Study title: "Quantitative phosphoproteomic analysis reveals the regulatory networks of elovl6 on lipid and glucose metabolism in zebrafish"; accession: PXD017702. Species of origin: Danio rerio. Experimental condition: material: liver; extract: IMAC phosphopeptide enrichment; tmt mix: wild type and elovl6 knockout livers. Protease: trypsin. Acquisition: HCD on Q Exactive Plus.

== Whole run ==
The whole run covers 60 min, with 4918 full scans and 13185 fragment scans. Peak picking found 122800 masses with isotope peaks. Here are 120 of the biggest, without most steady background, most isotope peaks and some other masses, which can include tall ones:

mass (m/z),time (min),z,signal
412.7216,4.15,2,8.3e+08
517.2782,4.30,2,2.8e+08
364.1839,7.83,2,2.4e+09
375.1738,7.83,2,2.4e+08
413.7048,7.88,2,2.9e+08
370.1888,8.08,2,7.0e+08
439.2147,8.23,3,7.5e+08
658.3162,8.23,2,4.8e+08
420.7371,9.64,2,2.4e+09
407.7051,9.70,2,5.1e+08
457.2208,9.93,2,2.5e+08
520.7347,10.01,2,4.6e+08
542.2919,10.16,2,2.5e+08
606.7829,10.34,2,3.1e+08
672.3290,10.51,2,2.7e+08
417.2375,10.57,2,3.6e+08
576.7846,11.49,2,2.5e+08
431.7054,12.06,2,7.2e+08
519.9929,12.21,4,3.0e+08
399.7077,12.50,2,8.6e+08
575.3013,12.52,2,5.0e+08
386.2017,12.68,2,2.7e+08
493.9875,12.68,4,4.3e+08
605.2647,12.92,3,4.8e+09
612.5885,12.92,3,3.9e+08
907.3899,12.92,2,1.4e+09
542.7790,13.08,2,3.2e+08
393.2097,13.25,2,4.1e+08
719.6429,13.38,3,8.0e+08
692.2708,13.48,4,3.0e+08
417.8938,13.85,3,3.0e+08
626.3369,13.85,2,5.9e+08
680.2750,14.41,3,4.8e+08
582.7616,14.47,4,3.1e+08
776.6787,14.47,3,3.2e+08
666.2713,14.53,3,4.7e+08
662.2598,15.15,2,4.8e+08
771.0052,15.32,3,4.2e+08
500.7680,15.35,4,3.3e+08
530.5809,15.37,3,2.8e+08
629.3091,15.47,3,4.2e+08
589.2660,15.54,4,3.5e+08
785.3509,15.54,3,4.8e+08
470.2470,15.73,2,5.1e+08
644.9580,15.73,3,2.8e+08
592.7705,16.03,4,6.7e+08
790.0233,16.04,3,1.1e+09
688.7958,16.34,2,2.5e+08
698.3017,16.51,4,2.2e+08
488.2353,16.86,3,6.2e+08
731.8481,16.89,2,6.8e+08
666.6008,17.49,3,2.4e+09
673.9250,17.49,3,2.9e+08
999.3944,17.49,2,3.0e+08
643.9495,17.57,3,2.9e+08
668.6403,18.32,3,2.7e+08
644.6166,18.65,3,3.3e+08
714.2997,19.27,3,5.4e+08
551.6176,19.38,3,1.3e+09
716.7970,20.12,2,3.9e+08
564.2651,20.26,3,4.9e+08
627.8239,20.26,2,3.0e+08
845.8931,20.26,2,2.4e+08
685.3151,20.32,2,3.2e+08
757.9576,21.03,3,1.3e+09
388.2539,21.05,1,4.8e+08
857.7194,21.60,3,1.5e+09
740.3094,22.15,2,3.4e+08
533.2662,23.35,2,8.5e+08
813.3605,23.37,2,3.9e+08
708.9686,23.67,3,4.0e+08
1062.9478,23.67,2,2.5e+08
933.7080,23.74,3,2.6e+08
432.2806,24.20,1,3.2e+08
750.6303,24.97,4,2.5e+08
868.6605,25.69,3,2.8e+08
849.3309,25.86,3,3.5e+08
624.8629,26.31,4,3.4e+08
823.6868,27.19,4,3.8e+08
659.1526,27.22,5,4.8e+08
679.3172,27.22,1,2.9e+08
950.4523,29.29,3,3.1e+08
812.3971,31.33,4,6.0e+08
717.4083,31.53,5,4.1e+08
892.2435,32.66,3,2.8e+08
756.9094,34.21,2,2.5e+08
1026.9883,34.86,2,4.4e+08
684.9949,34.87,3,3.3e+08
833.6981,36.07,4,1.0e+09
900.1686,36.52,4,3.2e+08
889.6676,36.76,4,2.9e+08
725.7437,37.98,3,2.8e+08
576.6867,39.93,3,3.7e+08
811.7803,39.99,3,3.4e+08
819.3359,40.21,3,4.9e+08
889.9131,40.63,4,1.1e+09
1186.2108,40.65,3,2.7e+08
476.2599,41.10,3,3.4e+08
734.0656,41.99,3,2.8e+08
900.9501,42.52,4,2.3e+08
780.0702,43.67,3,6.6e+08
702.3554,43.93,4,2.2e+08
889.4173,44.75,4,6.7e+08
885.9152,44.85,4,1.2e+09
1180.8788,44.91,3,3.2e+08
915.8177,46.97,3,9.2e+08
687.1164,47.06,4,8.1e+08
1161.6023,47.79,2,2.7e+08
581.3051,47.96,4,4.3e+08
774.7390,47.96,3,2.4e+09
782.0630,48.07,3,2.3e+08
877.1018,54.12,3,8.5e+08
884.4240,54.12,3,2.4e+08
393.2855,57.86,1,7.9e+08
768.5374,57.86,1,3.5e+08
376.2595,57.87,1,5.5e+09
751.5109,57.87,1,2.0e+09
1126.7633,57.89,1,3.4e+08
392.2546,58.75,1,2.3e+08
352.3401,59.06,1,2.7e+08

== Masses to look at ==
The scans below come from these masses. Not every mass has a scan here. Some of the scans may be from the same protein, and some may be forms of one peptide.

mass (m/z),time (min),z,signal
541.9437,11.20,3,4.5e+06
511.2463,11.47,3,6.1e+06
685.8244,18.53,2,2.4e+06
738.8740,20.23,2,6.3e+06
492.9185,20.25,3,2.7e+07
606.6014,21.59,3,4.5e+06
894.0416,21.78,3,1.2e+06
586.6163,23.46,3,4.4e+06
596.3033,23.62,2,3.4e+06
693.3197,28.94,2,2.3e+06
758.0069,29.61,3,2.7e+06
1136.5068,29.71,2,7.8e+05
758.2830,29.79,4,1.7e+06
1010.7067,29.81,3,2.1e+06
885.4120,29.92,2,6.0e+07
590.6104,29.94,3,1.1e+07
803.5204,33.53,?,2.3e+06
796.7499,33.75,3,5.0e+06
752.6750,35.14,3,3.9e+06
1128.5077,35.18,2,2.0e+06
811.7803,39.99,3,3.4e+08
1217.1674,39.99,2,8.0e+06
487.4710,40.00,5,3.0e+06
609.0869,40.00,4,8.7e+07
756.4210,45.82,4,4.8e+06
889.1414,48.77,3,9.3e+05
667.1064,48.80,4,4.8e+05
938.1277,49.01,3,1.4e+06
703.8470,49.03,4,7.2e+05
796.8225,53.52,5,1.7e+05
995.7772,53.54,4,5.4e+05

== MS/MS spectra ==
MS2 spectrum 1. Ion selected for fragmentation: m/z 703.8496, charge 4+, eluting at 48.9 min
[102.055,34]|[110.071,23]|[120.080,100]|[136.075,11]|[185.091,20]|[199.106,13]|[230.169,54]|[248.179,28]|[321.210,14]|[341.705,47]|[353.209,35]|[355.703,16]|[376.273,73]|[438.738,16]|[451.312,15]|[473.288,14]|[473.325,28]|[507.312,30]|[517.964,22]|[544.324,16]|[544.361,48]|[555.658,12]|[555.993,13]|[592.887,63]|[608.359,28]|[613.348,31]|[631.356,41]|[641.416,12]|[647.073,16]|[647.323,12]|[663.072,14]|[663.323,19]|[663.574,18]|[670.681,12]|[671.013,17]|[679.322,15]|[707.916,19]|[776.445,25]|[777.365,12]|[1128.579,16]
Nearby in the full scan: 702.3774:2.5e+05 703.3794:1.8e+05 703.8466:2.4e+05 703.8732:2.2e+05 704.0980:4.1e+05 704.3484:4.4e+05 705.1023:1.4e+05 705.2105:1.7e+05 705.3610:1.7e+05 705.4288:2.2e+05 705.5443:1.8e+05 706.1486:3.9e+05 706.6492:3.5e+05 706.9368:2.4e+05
Fragment assignments:
376.273: y1 +K[TMT6plex]
507.312: y2 +M
608.359: y3 +T
353.209: y4^2 +P
776.445: y5 +A
473.288: b3 +[TMT6plex]-ATA
544.324: b4 +A
631.356: b5 +S
613.348: b5-18
1128.579: b10-98
120.080: F immonium
230.169: cleaved tag
Best match: [TMT6plex]-ATAASPPSFS[Phospho]PSSGFTFSAPTMK[TMT6plex] (confidence 45%); alternatively [TMT6plex]-ATAASPPS[Phospho]FSPSSGFTFSAPTMK[TMT6plex] (confidence 20%); alternatively [TMT6plex]-ATAAS[Phospho]PPSFSPSSGFTFSAPTMK[TMT6plex] (confidence 10%); alternatively [TMT6plex]-ATAASPPSFSPS[Phospho]SGFTFSAPTMK[TMT6plex] (confidence 5%); alternatively anything else (confidence 20%)
Source protein: Nuclear pore complex protein Nup153 (nup153, A0A0R4IVZ0), if the peptide is right

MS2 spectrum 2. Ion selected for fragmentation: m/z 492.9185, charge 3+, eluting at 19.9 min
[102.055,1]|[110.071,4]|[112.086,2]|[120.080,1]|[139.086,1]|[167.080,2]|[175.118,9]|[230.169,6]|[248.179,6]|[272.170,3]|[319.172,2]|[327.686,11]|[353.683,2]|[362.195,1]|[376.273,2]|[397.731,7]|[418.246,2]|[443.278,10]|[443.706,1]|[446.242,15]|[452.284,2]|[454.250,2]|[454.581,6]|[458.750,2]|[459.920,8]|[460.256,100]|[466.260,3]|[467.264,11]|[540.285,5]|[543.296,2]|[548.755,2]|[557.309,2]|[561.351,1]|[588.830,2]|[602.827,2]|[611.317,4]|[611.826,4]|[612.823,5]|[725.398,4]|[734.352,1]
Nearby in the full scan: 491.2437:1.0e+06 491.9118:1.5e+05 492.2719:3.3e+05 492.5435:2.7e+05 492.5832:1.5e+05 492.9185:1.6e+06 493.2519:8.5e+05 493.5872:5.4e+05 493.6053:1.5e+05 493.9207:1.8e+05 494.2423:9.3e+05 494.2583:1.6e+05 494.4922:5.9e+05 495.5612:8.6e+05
Fragment assignments:
175.118: y1 +R
460.256: y3 +RE
557.309: y4 +P
327.686: y5^2 +P
446.242: b2 +[TMT6plex]-SE
543.296: b3 +P
540.285: y4-17
319.172: y5-17^2
362.195: y6-98^2
467.264: y8-98^2
725.398: b5-98
602.827: b9-98^2
418.246: a2
102.055: E immonium
112.086: R-17 immonium
230.169: cleaved tag
Best match: [TMT6plex]-SEPIS[Phospho]PPRER (confidence 99%)
Source protein: Myocyte enhancer factor 2aa isoform X2 (mef2aa, A0AC58HSR4)

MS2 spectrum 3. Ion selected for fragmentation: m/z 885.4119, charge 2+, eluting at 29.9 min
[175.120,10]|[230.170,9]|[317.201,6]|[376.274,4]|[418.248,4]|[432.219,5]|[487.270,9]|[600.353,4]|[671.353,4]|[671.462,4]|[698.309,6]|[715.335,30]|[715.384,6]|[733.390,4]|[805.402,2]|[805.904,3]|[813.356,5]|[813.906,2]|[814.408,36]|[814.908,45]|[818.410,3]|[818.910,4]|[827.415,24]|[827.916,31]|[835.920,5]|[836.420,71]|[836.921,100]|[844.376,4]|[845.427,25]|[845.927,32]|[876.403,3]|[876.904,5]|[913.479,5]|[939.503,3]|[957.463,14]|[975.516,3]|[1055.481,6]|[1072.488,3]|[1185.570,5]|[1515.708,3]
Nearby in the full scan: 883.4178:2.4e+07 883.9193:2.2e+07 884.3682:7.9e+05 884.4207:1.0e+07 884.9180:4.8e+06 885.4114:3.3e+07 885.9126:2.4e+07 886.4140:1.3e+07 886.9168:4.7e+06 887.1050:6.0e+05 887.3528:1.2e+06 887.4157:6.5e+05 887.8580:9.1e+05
Fragment assignments:
175.120: y1 +R
432.219: y3 +QE
715.335: y6 +PGE
844.376: y7 +E
957.463: y8 +L
1072.488: y9 +D
1185.570: y10 +L
317.201: b1 +[TMT6plex]-S
418.248: b2 +T
813.356: b5 +S[Phospho]LD
1055.481: b7 +LE
698.309: y6-17
487.270: b3-98
600.353: b4-98
715.384: b5-98
836.420: precursor-98^2
876.403: precursor-18^2
230.170: cleaved tag
836.921: precursor-98^2 13C
876.904: precursor-18^2 13C
Best match: [TMT6plex]-STS[Phospho]LDLEPGEQER (confidence 98%)
Source protein: Supervillin isoform X1 (svild, A0AC58GXG4)

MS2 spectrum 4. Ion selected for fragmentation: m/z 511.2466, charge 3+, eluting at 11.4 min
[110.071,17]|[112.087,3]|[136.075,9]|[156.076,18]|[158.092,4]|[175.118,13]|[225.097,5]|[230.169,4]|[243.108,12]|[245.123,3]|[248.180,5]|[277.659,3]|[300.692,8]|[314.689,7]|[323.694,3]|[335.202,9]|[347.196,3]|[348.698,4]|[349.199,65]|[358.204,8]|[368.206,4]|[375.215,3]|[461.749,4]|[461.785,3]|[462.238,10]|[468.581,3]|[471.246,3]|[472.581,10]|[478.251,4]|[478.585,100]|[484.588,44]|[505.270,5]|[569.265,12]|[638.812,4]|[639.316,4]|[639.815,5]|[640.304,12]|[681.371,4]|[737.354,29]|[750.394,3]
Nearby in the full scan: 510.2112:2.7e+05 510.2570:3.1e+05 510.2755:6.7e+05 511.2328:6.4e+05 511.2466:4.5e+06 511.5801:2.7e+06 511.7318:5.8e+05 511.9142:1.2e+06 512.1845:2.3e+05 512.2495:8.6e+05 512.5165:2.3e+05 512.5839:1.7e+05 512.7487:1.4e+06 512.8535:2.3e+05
Fragment assignments: nothing assigned
Best match: no confident match

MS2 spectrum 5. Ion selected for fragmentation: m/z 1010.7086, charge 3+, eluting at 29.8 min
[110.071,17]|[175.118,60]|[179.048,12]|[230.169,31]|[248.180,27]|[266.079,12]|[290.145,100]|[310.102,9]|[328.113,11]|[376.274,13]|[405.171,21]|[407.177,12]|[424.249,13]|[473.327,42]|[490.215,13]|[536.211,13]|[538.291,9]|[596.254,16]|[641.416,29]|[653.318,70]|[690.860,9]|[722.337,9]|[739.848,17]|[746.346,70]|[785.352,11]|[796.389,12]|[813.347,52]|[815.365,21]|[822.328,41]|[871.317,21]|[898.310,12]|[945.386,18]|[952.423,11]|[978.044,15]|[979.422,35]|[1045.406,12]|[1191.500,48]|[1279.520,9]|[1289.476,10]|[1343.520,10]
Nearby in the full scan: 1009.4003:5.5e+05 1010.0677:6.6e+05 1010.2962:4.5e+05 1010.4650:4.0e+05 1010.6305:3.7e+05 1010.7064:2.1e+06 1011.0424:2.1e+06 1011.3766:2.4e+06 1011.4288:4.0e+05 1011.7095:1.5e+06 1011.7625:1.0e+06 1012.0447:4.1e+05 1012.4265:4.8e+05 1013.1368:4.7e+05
Fragment assignments:
175.118: y1 +R
290.145: y2 +D
405.171: y3 +D
536.211: y4 +M
746.346: y6 +PL
871.317: y14^2
424.249: b2 +[TMT6plex]-GH
538.291: b3 +N
653.318: b4 +D
813.347: b5 +C[Carbamidomethyl]
407.177: b5^2
1289.476: b9
815.365: y7-98
952.423: y8-98
822.328: y14-98^2
979.422: b7-98
490.215: b7-98^2
1191.500: b9-98
596.254: b9-98^2
785.352: a5
978.044: precursor-98^3
328.113: DPD internal
110.071: H immonium
230.169: cleaved tag
Best match: [TMT6plex]-GHNDC[Carbamidomethyl]PS[Phospho]PDPDDC[Carbamidomethyl]FGHS[Phospho]PLMDDR (confidence 99%)
Source protein: Myocyte enhancer factor 2aa isoform X2 (mef2aa, A0AC58HSR4)

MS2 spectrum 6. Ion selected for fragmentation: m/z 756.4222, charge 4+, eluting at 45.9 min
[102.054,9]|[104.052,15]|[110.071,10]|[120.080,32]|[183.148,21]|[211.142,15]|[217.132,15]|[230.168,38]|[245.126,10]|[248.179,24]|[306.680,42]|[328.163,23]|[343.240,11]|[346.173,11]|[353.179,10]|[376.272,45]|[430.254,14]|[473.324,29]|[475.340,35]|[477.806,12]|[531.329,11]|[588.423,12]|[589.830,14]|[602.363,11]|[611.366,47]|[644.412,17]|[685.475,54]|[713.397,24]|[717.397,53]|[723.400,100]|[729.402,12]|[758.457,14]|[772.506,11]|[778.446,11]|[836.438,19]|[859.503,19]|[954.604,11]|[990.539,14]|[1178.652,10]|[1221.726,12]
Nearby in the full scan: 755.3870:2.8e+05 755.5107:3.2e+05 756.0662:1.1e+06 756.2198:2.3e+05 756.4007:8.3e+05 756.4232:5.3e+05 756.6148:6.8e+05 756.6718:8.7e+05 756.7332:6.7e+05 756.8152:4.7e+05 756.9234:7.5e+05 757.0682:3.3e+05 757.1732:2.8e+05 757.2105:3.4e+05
Fragment assignments:
376.272: y1 +K[TMT6plex]
475.340: y2 +V
588.423: y3 +I
685.475: y4 +P
343.240: y4^2
772.506: y5 +S
954.604: b5
477.806: b5^2
836.438: b12^2
1221.726: b8-98
611.366: b8-98^2
328.163: PFT-18 internal
346.173: PFT internal
353.179: PPSA internal
120.080: F immonium
230.168: cleaved tag
Best match: [TMT6plex]-K[TMT6plex]QPAAPST[Phospho]PPSAPFTFSSPIVK[TMT6plex] (confidence 50%); alternatively [TMT6plex]-K[TMT6plex]QPAAPS[Phospho]TPPSAPFTFSSPIVK[TMT6plex] (confidence 40%)
Source protein: Nuclear pore complex protein Nup153 (nup153, A0A0R4IVZ0)

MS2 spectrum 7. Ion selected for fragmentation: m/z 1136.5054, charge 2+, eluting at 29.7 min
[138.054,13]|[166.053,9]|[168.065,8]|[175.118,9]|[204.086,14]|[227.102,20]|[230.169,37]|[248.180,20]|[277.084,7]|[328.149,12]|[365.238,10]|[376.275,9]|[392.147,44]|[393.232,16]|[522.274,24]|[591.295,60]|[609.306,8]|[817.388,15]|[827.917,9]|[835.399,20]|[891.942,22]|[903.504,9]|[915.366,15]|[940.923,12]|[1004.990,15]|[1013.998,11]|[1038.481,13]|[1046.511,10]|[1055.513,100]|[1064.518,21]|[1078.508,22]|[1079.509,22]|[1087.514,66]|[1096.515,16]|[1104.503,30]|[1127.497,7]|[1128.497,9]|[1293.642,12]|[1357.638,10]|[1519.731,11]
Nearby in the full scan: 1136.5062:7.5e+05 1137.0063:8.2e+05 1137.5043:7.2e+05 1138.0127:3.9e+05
Fragment assignments:
166.053: y1 +M[Oxidation]
392.147: y3 +PE
1357.638: y12
393.232: b1 +[TMT6plex]-Y
522.274: b2 +E
915.366: b5 +S[Phospho]PE
940.923: b14^2
277.084: y2-18
328.149: y3-64
1293.642: y12-64
1519.731: y14-64
591.295: b3-98
817.388: b5-98
827.917: b13-98^2
891.942: b14-98^2
1004.990: b16-98^2
365.238: a1
1087.514: precursor-98^2
1104.503: precursor-64^2
1127.497: precursor-18^2
227.102: PE internal
230.169: cleaved tag
Best match: [TMT6plex]-YES[Phospho]PEPRPSLSAEQPEM[Oxidation] (confidence 90%); alternatively [TMT6plex]-YESPEPRPSLS[Phospho]AEQPEM[Oxidation] (confidence 5%)
Source protein: Vacuolar protein sorting-associated protein 26A (vps26a, Q6TNP8)

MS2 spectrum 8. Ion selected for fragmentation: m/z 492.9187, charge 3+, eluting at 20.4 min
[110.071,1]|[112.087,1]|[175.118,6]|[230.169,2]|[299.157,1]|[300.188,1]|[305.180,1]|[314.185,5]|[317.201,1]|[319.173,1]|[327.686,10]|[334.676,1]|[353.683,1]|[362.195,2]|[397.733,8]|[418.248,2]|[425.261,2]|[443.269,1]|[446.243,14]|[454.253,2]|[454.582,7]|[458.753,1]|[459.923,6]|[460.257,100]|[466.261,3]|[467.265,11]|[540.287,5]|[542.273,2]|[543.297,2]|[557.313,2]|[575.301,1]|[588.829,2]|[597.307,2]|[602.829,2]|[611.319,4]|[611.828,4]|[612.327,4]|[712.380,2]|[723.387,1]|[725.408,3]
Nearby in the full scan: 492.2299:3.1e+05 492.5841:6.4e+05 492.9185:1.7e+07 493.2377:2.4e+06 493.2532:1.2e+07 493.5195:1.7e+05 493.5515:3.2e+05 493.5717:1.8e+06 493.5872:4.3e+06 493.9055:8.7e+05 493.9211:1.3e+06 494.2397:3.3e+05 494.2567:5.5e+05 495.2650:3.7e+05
Same precursor as scan 2. Recurring here: that scan's b2, b3, y1, y3, y4 and y5^2.
Fragment assignments:
175.118: y1 +R
460.257: y3 +RE
557.313: y4 +P
327.686: y5^2 +P
317.201: b1 +[TMT6plex]-S
446.243: b2 +E
543.297: b3 +P
540.287: y4-17
319.173: y5-17^2
723.387: y6-98
362.195: y6-98^2
467.265: y8-98^2
602.829: b9-98^2
418.248: a2
112.087: R-17 immonium
230.169: cleaved tag
Best match: [TMT6plex]-SEPIS[Phospho]PPRER (confidence 99%)
Source protein: Myocyte enhancer factor 2aa isoform X2 (mef2aa, A0AC58HSR4)

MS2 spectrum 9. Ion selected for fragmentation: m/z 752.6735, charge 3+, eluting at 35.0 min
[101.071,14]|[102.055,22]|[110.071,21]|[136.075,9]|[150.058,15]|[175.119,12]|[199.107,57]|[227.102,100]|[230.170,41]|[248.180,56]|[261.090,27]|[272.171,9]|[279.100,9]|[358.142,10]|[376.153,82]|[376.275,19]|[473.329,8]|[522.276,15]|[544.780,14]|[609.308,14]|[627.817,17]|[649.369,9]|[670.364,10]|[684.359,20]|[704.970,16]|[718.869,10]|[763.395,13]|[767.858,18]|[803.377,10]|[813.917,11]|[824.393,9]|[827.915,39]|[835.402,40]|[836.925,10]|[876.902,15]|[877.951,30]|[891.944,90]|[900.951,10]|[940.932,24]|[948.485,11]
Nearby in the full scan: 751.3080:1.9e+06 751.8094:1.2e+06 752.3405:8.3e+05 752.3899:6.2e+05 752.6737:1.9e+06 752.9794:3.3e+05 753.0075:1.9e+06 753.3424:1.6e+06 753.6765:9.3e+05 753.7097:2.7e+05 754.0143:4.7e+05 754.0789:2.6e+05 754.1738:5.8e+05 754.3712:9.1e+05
Compared with scan 7, this peptide measures about 16.00 Da lighter. Recurring here: scan 7's b2 and b14^2. Moved by the same mass: scan 7's y1 to 150.058, y3 to 376.153.
Fragment assignments:
150.058: y1 +M
279.100: y2 +E
376.153: y3 +P
522.276: b2 +[TMT6plex]-YE
609.308: b3 +S
835.402: b5 +PE
544.780: b7^2 +PR
876.902: b13^2
940.932: b14^2 +Q
261.090: y2-18
358.142: y3-18
627.817: b9-98^2
684.359: b10-98^2
767.858: b11-18^2
763.395: b12-98^2
803.377: b12-18^2
827.915: b13-98^2
891.944: b14-98^2
199.107: PE-28 internal
227.102: PE internal
101.071: Q immonium
102.055: E immonium
136.075: Y immonium
230.170: cleaved tag
Best match: [TMT6plex]-YESPEPRPS[Phospho]LSAEQPEM (confidence 98%)
Source protein: Vacuolar protein sorting-associated protein 26A (vps26a, Q6TNP8)

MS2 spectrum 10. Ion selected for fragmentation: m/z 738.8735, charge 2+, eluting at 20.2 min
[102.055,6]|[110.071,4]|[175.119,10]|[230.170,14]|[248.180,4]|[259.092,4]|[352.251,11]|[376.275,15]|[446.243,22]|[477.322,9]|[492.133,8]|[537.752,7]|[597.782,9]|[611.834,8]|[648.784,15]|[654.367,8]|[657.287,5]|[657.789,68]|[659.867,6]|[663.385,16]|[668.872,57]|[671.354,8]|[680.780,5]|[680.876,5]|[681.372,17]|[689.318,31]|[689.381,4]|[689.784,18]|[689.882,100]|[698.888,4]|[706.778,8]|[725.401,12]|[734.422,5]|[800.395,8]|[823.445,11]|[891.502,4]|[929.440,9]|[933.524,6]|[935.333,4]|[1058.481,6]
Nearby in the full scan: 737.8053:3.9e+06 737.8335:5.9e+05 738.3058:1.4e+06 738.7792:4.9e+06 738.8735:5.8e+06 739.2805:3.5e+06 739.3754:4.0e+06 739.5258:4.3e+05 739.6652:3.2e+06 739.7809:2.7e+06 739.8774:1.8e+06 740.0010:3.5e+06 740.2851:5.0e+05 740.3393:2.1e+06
Fragment assignments:
175.119: y1 +R
654.367: y5
446.243: b2 +[TMT6plex]-SE
933.524: y8-98
725.401: b5-98
689.882: precursor-98^2
102.055: E immonium
230.170: cleaved tag
Best match: [TMT6plex]-SEPIS[Phospho]PPRER (confidence 90%)
Source protein: Myocyte enhancer factor 2aa isoform X2 (mef2aa, A0AC58HSR4)

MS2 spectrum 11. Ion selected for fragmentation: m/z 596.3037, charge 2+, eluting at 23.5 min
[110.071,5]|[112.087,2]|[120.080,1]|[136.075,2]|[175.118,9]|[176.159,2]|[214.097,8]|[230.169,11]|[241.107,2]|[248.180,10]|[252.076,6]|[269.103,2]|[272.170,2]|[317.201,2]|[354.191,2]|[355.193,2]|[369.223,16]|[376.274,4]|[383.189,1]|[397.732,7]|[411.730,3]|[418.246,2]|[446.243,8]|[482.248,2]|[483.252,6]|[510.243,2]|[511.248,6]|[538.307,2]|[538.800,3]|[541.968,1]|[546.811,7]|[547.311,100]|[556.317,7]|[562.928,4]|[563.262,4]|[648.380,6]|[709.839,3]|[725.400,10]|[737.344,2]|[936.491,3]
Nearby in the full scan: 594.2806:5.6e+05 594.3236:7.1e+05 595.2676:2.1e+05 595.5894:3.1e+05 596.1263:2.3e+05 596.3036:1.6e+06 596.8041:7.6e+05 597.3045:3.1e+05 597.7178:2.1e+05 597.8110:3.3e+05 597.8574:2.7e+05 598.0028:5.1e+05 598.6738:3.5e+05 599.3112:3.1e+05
Compared with scan 10, this peptide measures about 285.14 Da lighter. The peaks in common include that scan's b2 and y1. Shifted by that mass: scan 10's y5 to 369.223 (y3 here).
Fragment assignments:
175.118: y1 +R
272.170: y2 +P
369.223: y3 +P
317.201: b1 +[TMT6plex]-S
446.243: b2 +E
648.380: y6-98
725.400: b5-98
418.246: a2
547.311: precursor-98^2
112.087: R-17 immonium
230.169: cleaved tag
Best match: [TMT6plex]-SEPIS[Phospho]PPR (confidence 99%)
Source protein: Myocyte enhancer factor 2aa isoform X2 (mef2aa, A0AC58HSR4)

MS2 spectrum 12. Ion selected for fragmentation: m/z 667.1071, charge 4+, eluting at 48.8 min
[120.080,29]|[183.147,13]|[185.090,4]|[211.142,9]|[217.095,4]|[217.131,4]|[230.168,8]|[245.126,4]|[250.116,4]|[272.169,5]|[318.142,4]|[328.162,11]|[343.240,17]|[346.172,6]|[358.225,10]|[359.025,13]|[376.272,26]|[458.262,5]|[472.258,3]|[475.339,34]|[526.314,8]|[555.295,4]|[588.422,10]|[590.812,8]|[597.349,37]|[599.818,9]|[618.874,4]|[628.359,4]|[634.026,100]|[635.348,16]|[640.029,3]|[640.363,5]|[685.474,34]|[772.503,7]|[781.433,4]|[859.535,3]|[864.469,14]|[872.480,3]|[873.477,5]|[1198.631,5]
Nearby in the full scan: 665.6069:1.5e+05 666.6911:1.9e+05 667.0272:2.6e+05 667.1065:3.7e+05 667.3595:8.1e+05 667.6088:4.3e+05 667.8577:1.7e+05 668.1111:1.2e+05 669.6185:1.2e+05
Fragment assignments:
376.272: y1 +K[TMT6plex]
475.339: y2 +V
588.422: y3 +I
685.474: y4 +P
343.240: y4^2
772.503: y5 +S
859.535: y6 +S
358.225: b1 +[TMT6plex]-Q
526.314: b3 +PA
597.349: b4 +A
781.433: b6 +PS
864.469: b7-98
183.147: PI-28 internal
185.090: PS internal
211.142: PI internal
217.131: PF-28 internal
245.126: PF internal
328.162: PFT-18 internal
346.172: PFT internal
120.080: F immonium
230.168: cleaved tag
Best match: [TMT6plex]-QPAAPST[Phospho]PPSAPFTFSSPIVK[TMT6plex] (confidence 85%); alternatively [TMT6plex]-QPAAPSTPPS[Phospho]APFTFSSPIVK[TMT6plex] (confidence 5%)
Source protein: Nuclear pore complex protein Nup153 (nup153, A0A0R4IVZ0)

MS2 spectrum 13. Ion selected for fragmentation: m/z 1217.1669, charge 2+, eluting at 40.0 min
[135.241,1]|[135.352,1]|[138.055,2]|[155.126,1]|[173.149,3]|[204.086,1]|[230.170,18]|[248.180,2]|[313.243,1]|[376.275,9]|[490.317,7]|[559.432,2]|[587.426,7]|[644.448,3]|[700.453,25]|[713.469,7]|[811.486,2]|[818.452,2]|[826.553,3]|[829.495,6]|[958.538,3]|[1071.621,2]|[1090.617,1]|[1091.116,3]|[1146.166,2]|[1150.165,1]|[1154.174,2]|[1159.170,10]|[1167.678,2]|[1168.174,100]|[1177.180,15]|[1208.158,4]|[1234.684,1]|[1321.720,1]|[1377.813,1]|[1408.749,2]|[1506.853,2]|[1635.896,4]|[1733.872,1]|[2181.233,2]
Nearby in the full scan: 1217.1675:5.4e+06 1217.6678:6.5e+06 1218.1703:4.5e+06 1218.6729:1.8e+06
Fragment assignments:
376.275: y1 +K[TMT6plex]
490.317: y2 +N
700.453: y4 +PL
829.495: y5 +E
958.538: y6 +E
1071.621: y7 +L
1234.684: y8 +Y
1321.720: y9 +S
1408.749: y10 +S
587.426: b1 +[TMT6plex]-K[TMT6plex]
644.448: b2 +G
1733.872: b11
811.486: y5-18
713.469: b3-98
826.553: b4-98
1377.813: b9-98
1506.853: b10-98
1635.896: b11-98
818.452: b11-98^2
559.432: a1
1168.174: precursor-98^2
1208.158: precursor-18^2
230.170: cleaved tag
Best match: [TMT6plex]-K[TMT6plex]GS[Phospho]LTSSYLEEPLNK[TMT6plex] (confidence 90%); alternatively [TMT6plex]-K[TMT6plex]GSLT[Phospho]SSYLEEPLNK[TMT6plex] (confidence 5%)
Source protein: Phenylalanine-4-hydroxylase (pah, Q6PHI7)

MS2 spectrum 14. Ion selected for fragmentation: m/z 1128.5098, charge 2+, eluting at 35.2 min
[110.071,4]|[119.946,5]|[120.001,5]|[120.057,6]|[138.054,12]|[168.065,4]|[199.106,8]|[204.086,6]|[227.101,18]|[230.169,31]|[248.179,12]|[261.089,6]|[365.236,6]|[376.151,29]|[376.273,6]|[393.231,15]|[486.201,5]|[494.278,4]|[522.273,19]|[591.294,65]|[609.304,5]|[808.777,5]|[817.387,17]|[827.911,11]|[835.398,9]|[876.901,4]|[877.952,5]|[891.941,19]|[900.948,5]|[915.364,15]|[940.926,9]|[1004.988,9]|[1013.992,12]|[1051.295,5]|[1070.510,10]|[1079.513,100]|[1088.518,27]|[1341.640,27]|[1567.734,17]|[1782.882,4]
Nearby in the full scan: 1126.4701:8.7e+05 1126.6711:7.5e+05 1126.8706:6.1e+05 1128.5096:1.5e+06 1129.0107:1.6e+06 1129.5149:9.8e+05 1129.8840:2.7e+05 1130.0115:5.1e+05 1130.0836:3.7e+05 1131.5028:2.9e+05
Same neutral mass as scan 9, in a different charge state and at about the same time. A modification may sit on another residue here, which would move the fragments between the two sites. Shared peaks include scan 9's b2, b13^2, b14^2 and y3.
Fragment assignments:
376.151: y3 +PEM
1341.640: y12
1567.734: y14 +PE
393.231: b1 +[TMT6plex]-Y
522.273: b2 +E
915.364: b5 +S[Phospho]PE
876.901: b13^2
940.926: b14^2 +Q
261.089: y2-18
486.201: y4-18
591.294: b3-98
817.387: b5-98
827.911: b13-98^2
1782.882: b14-98
891.941: b14-98^2
1004.988: b16-98^2
365.236: a1
494.278: a2
1079.513: precursor-98^2
199.106: PE-28 internal
227.101: PE internal
230.169: cleaved tag
Best match: [TMT6plex]-YES[Phospho]PEPRPSLSAEQPEM (confidence 90%)
Source protein: Vacuolar protein sorting-associated protein 26A (vps26a, Q6TNP8)

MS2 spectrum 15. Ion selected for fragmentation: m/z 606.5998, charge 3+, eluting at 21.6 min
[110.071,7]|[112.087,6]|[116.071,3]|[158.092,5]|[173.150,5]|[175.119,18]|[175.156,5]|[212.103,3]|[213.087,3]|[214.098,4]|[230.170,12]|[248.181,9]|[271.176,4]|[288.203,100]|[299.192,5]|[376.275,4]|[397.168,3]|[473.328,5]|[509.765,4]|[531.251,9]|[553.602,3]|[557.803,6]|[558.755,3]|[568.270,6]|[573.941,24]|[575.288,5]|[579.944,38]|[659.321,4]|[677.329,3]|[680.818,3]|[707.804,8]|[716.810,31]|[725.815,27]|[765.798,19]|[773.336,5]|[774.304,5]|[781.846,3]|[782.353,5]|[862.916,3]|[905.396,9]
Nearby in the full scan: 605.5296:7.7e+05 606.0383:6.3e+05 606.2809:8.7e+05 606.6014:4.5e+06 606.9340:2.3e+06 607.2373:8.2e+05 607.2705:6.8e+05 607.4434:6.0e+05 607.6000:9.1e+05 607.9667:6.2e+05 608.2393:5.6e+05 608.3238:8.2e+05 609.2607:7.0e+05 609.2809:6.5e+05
Fragment assignments:
175.119: y1 +R
288.203: y2 +L
905.396: y7
531.251: y8^2 +R
397.168: b1 +[TMT6plex]-S[Phospho]
765.798: b11^2
158.092: y1-17
271.176: y2-17
659.321: b5-98
716.810: b11-98^2
573.941: precursor-98^3
212.103: PN internal
112.087: R-17 immonium
230.170: cleaved tag
Best match: [TMT6plex]-S[Phospho]TSGDRPNMC[Carbamidomethyl]DLR (confidence 80%); alternatively [TMT6plex]-STS[Phospho]GDRPNMC[Carbamidomethyl]DLR (confidence 5%); alternatively anything else (confidence 15%)
Source protein: GTPase IMAP family member 8-like (LOC793010, A0AB32TGV7)

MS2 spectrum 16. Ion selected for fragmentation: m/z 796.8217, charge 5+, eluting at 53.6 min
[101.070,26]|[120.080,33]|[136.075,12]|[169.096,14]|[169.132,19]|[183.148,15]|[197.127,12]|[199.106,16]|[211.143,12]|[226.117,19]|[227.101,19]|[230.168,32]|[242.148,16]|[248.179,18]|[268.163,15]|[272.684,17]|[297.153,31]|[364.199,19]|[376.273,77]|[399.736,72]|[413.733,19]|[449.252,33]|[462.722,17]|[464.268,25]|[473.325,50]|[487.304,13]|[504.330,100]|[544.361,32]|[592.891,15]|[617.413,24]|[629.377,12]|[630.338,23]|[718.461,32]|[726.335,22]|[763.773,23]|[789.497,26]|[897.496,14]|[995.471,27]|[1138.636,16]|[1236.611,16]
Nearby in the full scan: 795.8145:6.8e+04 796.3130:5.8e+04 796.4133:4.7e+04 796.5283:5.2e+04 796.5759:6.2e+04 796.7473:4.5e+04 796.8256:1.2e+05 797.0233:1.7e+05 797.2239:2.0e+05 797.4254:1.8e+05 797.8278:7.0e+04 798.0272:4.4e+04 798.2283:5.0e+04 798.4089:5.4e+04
Fragment assignments:
376.273: y1 +K[TMT6plex]
504.330: y2 +Q
617.413: y3 +I
718.461: y4 +T
789.497: y5 +A
464.268: b2 +[TMT6plex]-SF
995.471: b7
1236.611: b9 +LQ
487.304: y2-17
630.338: b4-98
897.496: b7-98
1138.636: b9-98
169.096: AP internal
169.132: PV-28 internal
197.127: PV internal
226.117: QP internal
242.148: LQ internal
268.163: PVA internal
297.153: QAP internal
101.070: Q immonium
120.080: F immonium
230.168: cleaved tag
Best match: [TMT6plex]-SFPS[Phospho]PVALQPVDSQQAPAQIFTTQETLATIQK[TMT6plex] (confidence 90%)
Source protein: Nuclear factor of activated T-cells 5 (nfat5a, Q6PD88)

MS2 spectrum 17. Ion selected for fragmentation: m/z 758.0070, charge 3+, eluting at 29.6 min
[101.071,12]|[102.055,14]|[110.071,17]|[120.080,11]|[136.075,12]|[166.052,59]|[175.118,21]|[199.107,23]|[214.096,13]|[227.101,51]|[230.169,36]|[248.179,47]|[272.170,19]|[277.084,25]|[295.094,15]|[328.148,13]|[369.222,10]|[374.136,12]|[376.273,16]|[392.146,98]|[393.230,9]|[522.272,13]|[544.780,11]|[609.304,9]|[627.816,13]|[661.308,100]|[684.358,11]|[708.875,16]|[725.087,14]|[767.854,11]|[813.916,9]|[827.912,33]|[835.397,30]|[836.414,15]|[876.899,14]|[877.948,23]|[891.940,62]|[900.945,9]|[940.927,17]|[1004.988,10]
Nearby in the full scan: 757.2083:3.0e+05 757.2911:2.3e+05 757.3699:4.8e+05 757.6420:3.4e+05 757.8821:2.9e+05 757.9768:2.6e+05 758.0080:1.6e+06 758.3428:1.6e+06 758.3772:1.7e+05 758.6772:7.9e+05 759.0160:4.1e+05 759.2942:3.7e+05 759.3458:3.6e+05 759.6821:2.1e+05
The same neutral mass as scan 7, at another charge and at about the same time. A modification may sit on another residue here, which would move the fragments between the two sites. The peaks in common include scan 7's b1, b2, b14^2, y1 and y3.
Fragment assignments:
166.052: y1 +M[Oxidation]
295.094: y2 +E
392.146: y3 +P
393.230: b1 +[TMT6plex]-Y
522.272: b2 +E
609.304: b3 +S
835.397: b5 +PE
544.780: b7^2 +PR
876.899: b13^2
940.927: b14^2 +Q
277.084: y2-18
328.148: y3-64
374.136: y3-18
627.816: b9-98^2
684.358: b10-98^2
767.854: b11-18^2
827.912: b13-98^2
891.940: b14-98^2
1004.988: b16-98^2
199.107: PE-28 internal
227.101: PE internal
101.071: Q immonium
102.055: E immonium
136.075: Y immonium
230.169: cleaved tag
Best match: [TMT6plex]-YESPEPRPS[Phospho]LSAEQPEM[Oxidation] (confidence 95%)
Source protein: Vacuolar protein sorting-associated protein 26A (vps26a, Q6TNP8)

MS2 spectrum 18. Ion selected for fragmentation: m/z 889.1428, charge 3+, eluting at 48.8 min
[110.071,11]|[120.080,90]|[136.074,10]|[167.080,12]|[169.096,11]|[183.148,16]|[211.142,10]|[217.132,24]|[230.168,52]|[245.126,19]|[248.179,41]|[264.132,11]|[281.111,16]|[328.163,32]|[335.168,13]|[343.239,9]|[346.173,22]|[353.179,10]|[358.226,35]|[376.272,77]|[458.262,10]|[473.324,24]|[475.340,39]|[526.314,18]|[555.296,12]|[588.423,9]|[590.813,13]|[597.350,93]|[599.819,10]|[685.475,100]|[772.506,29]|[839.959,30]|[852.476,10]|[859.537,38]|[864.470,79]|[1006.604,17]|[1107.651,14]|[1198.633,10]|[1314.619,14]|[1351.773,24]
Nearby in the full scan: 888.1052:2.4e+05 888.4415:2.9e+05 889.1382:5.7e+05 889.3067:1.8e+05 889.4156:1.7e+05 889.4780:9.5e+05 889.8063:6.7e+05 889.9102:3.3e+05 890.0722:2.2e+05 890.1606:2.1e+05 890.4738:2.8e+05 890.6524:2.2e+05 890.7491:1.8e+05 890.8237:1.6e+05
The same neutral mass as scan 12, in a different charge state and at about the same time. Shared peaks include that scan's b4, y1, y2, y3, y4, y4^2, y5 and y6.
Fragment assignments:
376.272: y1 +K[TMT6plex]
475.340: y2 +V
588.423: y3 +I
685.475: y4 +P
343.239: y4^2
772.506: y5 +S
859.537: y6 +S
1006.604: y7 +F
1107.651: y8 +T
1351.773: y10 +PF
852.476: y14^2
358.226: b1 +[TMT6plex]-Q
526.314: b3 +PA
597.350: b4 +A
1314.619: b11
864.470: b7-98
169.096: PA internal
183.148: PI-28 internal
211.142: PI internal
217.132: PF-28 internal
245.126: PF internal
328.163: PFT-18 internal
346.173: PFT internal
353.179: PPSA internal
120.080: F immonium
230.168: cleaved tag
Best match: [TMT6plex]-QPAAPST[Phospho]PPSAPFTFSSPIVK[TMT6plex] (confidence 55%); alternatively [TMT6plex]-QPAAPS[Phospho]TPPSAPFTFSSPIVK[TMT6plex] (confidence 40%)
Source protein: Nuclear pore complex protein Nup153 (nup153, A0A0R4IVZ0)

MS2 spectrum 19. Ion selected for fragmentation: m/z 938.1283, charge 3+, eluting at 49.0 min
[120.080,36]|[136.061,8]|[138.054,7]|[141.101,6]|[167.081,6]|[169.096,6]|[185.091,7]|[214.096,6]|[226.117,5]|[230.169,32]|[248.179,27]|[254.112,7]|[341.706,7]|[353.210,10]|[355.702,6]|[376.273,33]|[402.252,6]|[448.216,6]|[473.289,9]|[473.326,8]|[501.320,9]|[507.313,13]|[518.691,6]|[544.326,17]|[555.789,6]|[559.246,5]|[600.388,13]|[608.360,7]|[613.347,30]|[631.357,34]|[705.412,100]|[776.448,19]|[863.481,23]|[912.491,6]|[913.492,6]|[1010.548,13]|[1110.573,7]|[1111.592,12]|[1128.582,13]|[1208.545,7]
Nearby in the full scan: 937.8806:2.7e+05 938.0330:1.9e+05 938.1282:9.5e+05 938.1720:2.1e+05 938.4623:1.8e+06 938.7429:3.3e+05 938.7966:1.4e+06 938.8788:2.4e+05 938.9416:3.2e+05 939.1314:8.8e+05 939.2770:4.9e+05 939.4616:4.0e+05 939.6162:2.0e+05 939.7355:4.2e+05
Fragment assignments:
376.273: y1 +K[TMT6plex]
507.313: y2 +M
608.360: y3 +T
705.412: y4 +P
353.210: y4^2
776.448: y5 +A
863.481: y6 +S
1010.548: y7 +F
1111.592: y8 +T
402.252: b2 +[TMT6plex]-AT
473.289: b3 +A
544.326: b4 +A
631.357: b5 +S
912.491: b8 +PPS
613.347: b5-18
1128.582: b10-98
1208.545: b10-18
141.101: AP-28 internal
167.081: SP-18 internal
169.096: AP internal
185.091: SP internal
120.080: F immonium
230.169: cleaved tag
913.492: b8 13C
Best match: [TMT6plex]-ATAASPPSFS[Phospho]PSSGFTFSAPTMK[TMT6plex] (confidence 80%); alternatively [TMT6plex]-ATAASPPSFSPS[Phospho]SGFTFSAPTMK[TMT6plex] (confidence 5%); alternatively anything else (confidence 15%)
Source protein: Nuclear pore complex protein Nup153 (nup153, A0A0R4IVZ0)

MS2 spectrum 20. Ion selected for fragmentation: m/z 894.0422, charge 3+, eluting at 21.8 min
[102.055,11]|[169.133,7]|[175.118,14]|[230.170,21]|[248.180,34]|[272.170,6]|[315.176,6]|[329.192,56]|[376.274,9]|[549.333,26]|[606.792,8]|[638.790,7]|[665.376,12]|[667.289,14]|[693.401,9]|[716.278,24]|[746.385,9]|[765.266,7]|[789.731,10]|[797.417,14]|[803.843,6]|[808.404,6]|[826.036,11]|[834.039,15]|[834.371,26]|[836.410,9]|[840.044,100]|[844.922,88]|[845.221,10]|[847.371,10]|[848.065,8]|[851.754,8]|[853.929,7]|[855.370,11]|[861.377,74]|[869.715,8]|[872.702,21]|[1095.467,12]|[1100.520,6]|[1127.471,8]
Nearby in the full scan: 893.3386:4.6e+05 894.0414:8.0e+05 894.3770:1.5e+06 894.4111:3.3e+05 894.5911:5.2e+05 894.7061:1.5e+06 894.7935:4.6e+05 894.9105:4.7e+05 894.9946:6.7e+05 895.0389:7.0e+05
Fragment assignments: nothing assigned
Best match: unassigned

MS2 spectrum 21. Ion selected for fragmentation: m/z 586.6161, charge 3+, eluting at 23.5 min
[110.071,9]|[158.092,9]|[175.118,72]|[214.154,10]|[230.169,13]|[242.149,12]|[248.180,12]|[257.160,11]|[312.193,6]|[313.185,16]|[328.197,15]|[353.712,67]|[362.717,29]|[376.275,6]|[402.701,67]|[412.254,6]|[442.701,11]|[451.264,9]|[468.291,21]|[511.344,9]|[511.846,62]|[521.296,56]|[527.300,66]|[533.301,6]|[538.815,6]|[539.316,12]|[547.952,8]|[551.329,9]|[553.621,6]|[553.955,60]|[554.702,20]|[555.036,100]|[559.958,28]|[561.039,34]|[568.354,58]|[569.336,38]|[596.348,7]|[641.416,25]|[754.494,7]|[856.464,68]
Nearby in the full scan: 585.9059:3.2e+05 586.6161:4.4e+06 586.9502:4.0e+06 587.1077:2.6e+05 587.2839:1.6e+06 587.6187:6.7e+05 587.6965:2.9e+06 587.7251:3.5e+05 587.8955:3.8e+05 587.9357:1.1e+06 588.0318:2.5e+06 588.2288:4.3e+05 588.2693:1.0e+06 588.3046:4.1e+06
Fragment assignments:
175.118: y1 +R
468.291: y4 +PPV
596.348: y5 +Q
856.464: y7 +PY
158.092: y1-17
257.160: y2-17
451.264: y4-17
312.193: b4-98^2
402.701: b5-98^2
553.955: precursor-98^3
230.169: cleaved tag
Best match: [TMT6plex]-S[Phospho]RPAT[Phospho]PYQPPVR (confidence 90%)
Source protein: Nuclear pore complex protein Nup153 (nup153, A0A0R4IVZ0)

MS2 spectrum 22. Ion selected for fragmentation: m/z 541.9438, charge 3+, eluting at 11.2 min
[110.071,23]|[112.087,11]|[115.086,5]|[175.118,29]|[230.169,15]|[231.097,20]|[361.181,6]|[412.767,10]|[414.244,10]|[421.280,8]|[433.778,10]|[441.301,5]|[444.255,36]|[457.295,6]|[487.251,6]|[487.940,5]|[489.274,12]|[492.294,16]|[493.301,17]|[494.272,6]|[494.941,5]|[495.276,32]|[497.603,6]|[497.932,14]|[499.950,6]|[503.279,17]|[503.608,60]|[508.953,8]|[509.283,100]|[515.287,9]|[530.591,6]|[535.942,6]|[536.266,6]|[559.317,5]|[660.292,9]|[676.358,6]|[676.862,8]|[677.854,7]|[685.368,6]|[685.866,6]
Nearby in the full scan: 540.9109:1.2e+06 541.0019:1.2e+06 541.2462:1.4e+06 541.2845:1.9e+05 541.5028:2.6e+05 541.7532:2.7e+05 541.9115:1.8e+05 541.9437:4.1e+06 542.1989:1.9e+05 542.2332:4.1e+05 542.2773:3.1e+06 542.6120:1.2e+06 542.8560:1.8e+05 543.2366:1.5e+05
Fragment assignments:
175.118: y1 +R
361.181: y3 +GE
457.295: b3 +[TMT6plex]-AGV
433.778: b6^2 +PRR
660.292: y6-98
676.358: b11-98^2
509.283: precursor-98^3
535.942: precursor-18^3
536.266: precursor-17^3
112.087: R-17 immonium
230.169: cleaved tag
676.862: b11-98^2 13C
Best match: [TMT6plex]-AGVPRRS[Phospho]TEGER (confidence 60%); alternatively [TMT6plex]-AGVPRRST[Phospho]EGER (confidence 25%)
Source protein: Apoptotic chromatin condensation inducer 1b (acin1b, F1Q511)

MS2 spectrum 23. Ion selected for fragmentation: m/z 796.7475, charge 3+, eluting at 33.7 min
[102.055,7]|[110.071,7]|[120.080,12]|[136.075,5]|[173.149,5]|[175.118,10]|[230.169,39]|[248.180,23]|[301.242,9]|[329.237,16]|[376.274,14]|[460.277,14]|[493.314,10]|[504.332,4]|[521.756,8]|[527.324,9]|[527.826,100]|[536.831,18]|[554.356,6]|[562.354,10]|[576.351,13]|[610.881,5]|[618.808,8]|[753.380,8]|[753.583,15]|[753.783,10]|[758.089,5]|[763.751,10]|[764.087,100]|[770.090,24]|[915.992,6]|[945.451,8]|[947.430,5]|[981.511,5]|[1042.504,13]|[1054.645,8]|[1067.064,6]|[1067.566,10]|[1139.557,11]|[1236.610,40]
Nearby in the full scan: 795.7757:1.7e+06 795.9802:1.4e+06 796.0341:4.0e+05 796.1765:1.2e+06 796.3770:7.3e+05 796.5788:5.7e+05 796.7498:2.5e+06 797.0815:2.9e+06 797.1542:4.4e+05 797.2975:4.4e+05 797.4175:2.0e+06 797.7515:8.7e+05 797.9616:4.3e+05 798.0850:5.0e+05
Fragment assignments:
175.118: y1 +R
945.451: y10
1042.504: y11 +P
521.756: y11^2
1139.557: y12 +P
1236.610: y13 +P
618.808: y13^2
329.237: b1 +[TMT6plex]-V
460.277: b2 +M
493.314: b5^2 +PAK[TMT6plex]
915.992: y17-98^2
981.511: y18-98^2
1054.645: b6-98
527.826: b6-98^2
576.351: b7-98^2
301.242: a1
764.087: precursor-98^3
230.169: cleaved tag
Best match: [TMT6plex]-VMPAK[TMT6plex]S[Phospho]PPPPGGNMGIGSR (confidence 90%)
Source protein: Myocyte enhancer factor 2aa isoform X2 (mef2aa, A0AC58HSR4)

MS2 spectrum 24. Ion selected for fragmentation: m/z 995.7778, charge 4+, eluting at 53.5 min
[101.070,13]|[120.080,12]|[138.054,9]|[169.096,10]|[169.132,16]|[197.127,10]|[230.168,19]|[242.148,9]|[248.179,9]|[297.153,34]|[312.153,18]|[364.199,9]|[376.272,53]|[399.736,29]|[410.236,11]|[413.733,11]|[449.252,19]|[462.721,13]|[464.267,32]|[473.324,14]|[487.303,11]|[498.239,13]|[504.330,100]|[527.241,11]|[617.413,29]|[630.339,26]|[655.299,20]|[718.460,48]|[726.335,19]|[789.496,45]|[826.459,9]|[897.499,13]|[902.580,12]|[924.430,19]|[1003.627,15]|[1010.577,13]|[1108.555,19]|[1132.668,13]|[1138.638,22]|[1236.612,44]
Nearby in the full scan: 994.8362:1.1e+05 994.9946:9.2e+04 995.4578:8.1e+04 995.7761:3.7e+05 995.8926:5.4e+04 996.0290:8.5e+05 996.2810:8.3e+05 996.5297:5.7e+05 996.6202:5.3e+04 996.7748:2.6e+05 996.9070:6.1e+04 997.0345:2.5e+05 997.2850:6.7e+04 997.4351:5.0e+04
Same neutral mass as scan 16, in a different charge state and at about the same time. The peaks in common include scan 16's b2, b9, y1, y2, y3, y4 and y5.
Fragment assignments:
376.272: y1 +K[TMT6plex]
504.330: y2 +Q
617.413: y3 +I
718.460: y4 +T
789.496: y5 +A
902.580: y6 +L
1003.627: y7 +T
1132.668: y8 +E
464.267: b2 +[TMT6plex]-SF
924.430: b6
1108.555: b8 +AL
1236.612: b9 +Q
487.303: y2-17
630.339: b4-98
826.459: b6-98
897.499: b7-98
1010.577: b8-98
1138.638: b9-98
169.096: AP internal
169.132: PV-28 internal
197.127: PV internal
242.148: LQ internal
297.153: QAP internal
312.153: PVD internal
410.236: ALQP internal
527.241: PVDSQ internal
655.299: PVDSQQ internal
101.070: Q immonium
120.080: F immonium
230.168: cleaved tag
Best match: [TMT6plex]-SFPS[Phospho]PVALQPVDSQQAPAQIFTTQETLATIQK[TMT6plex] (confidence 90%)
Source protein: Nuclear factor of activated T-cells 5 (nfat5a, Q6PD88)

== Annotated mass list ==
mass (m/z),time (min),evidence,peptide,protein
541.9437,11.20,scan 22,[TMT6plex]-AGVPRRS[Phospho]TEGER (site uncertain),acin1b
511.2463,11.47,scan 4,not assigned,-
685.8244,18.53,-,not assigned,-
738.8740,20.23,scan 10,[TMT6plex]-SEPIS[Phospho]PPRER,mef2aa
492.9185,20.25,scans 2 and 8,[TMT6plex]-SEPIS[Phospho]PPRER,mef2aa
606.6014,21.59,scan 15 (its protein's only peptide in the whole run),[TMT6plex]-S[Phospho]TSGDRPNMC[Carbamidomethyl]DLR (site uncertain),GTPase IMAP family member 8-like (A0AB32TGV7) (rests on one peptide)
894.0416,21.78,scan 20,not assigned,-
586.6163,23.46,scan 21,[TMT6plex]-S[Phospho]RPAT[Phospho]PYQPPVR,nup153
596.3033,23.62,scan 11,[TMT6plex]-SEPIS[Phospho]PPR,mef2aa
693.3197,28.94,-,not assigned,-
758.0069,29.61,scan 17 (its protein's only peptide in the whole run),[TMT6plex]-YESPEPRPS[Phospho]LSAEQPEM[Oxidation],vps26a (rests on one peptide)
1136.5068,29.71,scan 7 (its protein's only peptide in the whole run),[TMT6plex]-YES[Phospho]PEPRPSLSAEQPEM[Oxidation] (site uncertain),vps26a (rests on one peptide)
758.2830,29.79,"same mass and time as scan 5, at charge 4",[TMT6plex]-GHNDC[Carbamidomethyl]PS[Phospho]PDPDDC[Carbamidomethyl]FGHS[Phospho]PLMDDR,mef2aa
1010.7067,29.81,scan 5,[TMT6plex]-GHNDC[Carbamidomethyl]PS[Phospho]PDPDDC[Carbamidomethyl]FGHS[Phospho]PLMDDR,mef2aa
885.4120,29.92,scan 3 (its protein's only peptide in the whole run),[TMT6plex]-STS[Phospho]LDLEPGEQER,svild (rests on one peptide)
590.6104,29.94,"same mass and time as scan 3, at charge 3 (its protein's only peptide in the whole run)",[TMT6plex]-STS[Phospho]LDLEPGEQER,svild (rests on one peptide)
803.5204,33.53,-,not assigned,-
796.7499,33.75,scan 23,[TMT6plex]-VMPAK[TMT6plex]S[Phospho]PPPPGGNMGIGSR,mef2aa
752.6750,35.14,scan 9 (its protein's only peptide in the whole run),[TMT6plex]-YESPEPRPS[Phospho]LSAEQPEM,vps26a (rests on one peptide)
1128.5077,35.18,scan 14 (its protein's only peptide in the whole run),[TMT6plex]-YES[Phospho]PEPRPSLSAEQPEM,vps26a (rests on one peptide)
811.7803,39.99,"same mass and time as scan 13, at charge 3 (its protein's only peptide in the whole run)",[TMT6plex]-K[TMT6plex]GS[Phospho]LTSSYLEEPLNK[TMT6plex] (site uncertain),pah (rests on one peptide)
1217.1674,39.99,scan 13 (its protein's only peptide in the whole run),[TMT6plex]-K[TMT6plex]GS[Phospho]LTSSYLEEPLNK[TMT6plex] (site uncertain),pah (rests on one peptide)
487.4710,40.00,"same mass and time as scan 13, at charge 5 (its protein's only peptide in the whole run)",[TMT6plex]-K[TMT6plex]GS[Phospho]LTSSYLEEPLNK[TMT6plex] (site uncertain),pah (rests on one peptide)
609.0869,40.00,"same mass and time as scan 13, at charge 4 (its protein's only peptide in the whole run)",[TMT6plex]-K[TMT6plex]GS[Phospho]LTSSYLEEPLNK[TMT6plex] (site uncertain),pah (rests on one peptide)
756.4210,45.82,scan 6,[TMT6plex]-K[TMT6plex]QPAAPST[Phospho]PPSAPFTFSSPIVK[TMT6plex] (site uncertain),nup153
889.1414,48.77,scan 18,[TMT6plex]-QPAAPST[Phospho]PPSAPFTFSSPIVK[TMT6plex] (site uncertain),nup153
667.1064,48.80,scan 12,[TMT6plex]-QPAAPST[Phospho]PPSAPFTFSSPIVK[TMT6plex] (site uncertain),nup153
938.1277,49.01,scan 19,[TMT6plex]-ATAASPPSFS[Phospho]PSSGFTFSAPTMK[TMT6plex] (site uncertain),nup153
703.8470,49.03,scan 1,[TMT6plex]-ATAASPPSFS[Phospho]PSSGFTFSAPTMK[TMT6plex] (only a guess),"nup153, if the peptide is right"
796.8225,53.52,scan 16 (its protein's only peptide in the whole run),[TMT6plex]-SFPS[Phospho]PVALQPVDSQQAPAQIFTTQETLATIQK[TMT6plex],nfat5a (rests on one peptide)
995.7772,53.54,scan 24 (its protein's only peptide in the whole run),[TMT6plex]-SFPS[Phospho]PVALQPVDSQQAPAQIFTTQETLATIQK[TMT6plex],nfat5a (rests on one peptide)

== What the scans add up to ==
- Scans 2, 5, 8, 10, 11 and 23: 4 peptides of Myocyte enhancer factor 2aa isoform X2 (mef2aa, A0AC58HSR4). These scans cover residues 92-114, 271-289 and 424-433 of its 512 residues.
- Scans 6, 12, 18, 19 and 21: 4 peptides of Nuclear pore complex protein Nup153 (nup153, A0A0R4IVZ0). These scans cover residues 272-283 and 506-550 of its 1436 residues. Scan 1 may belong here too.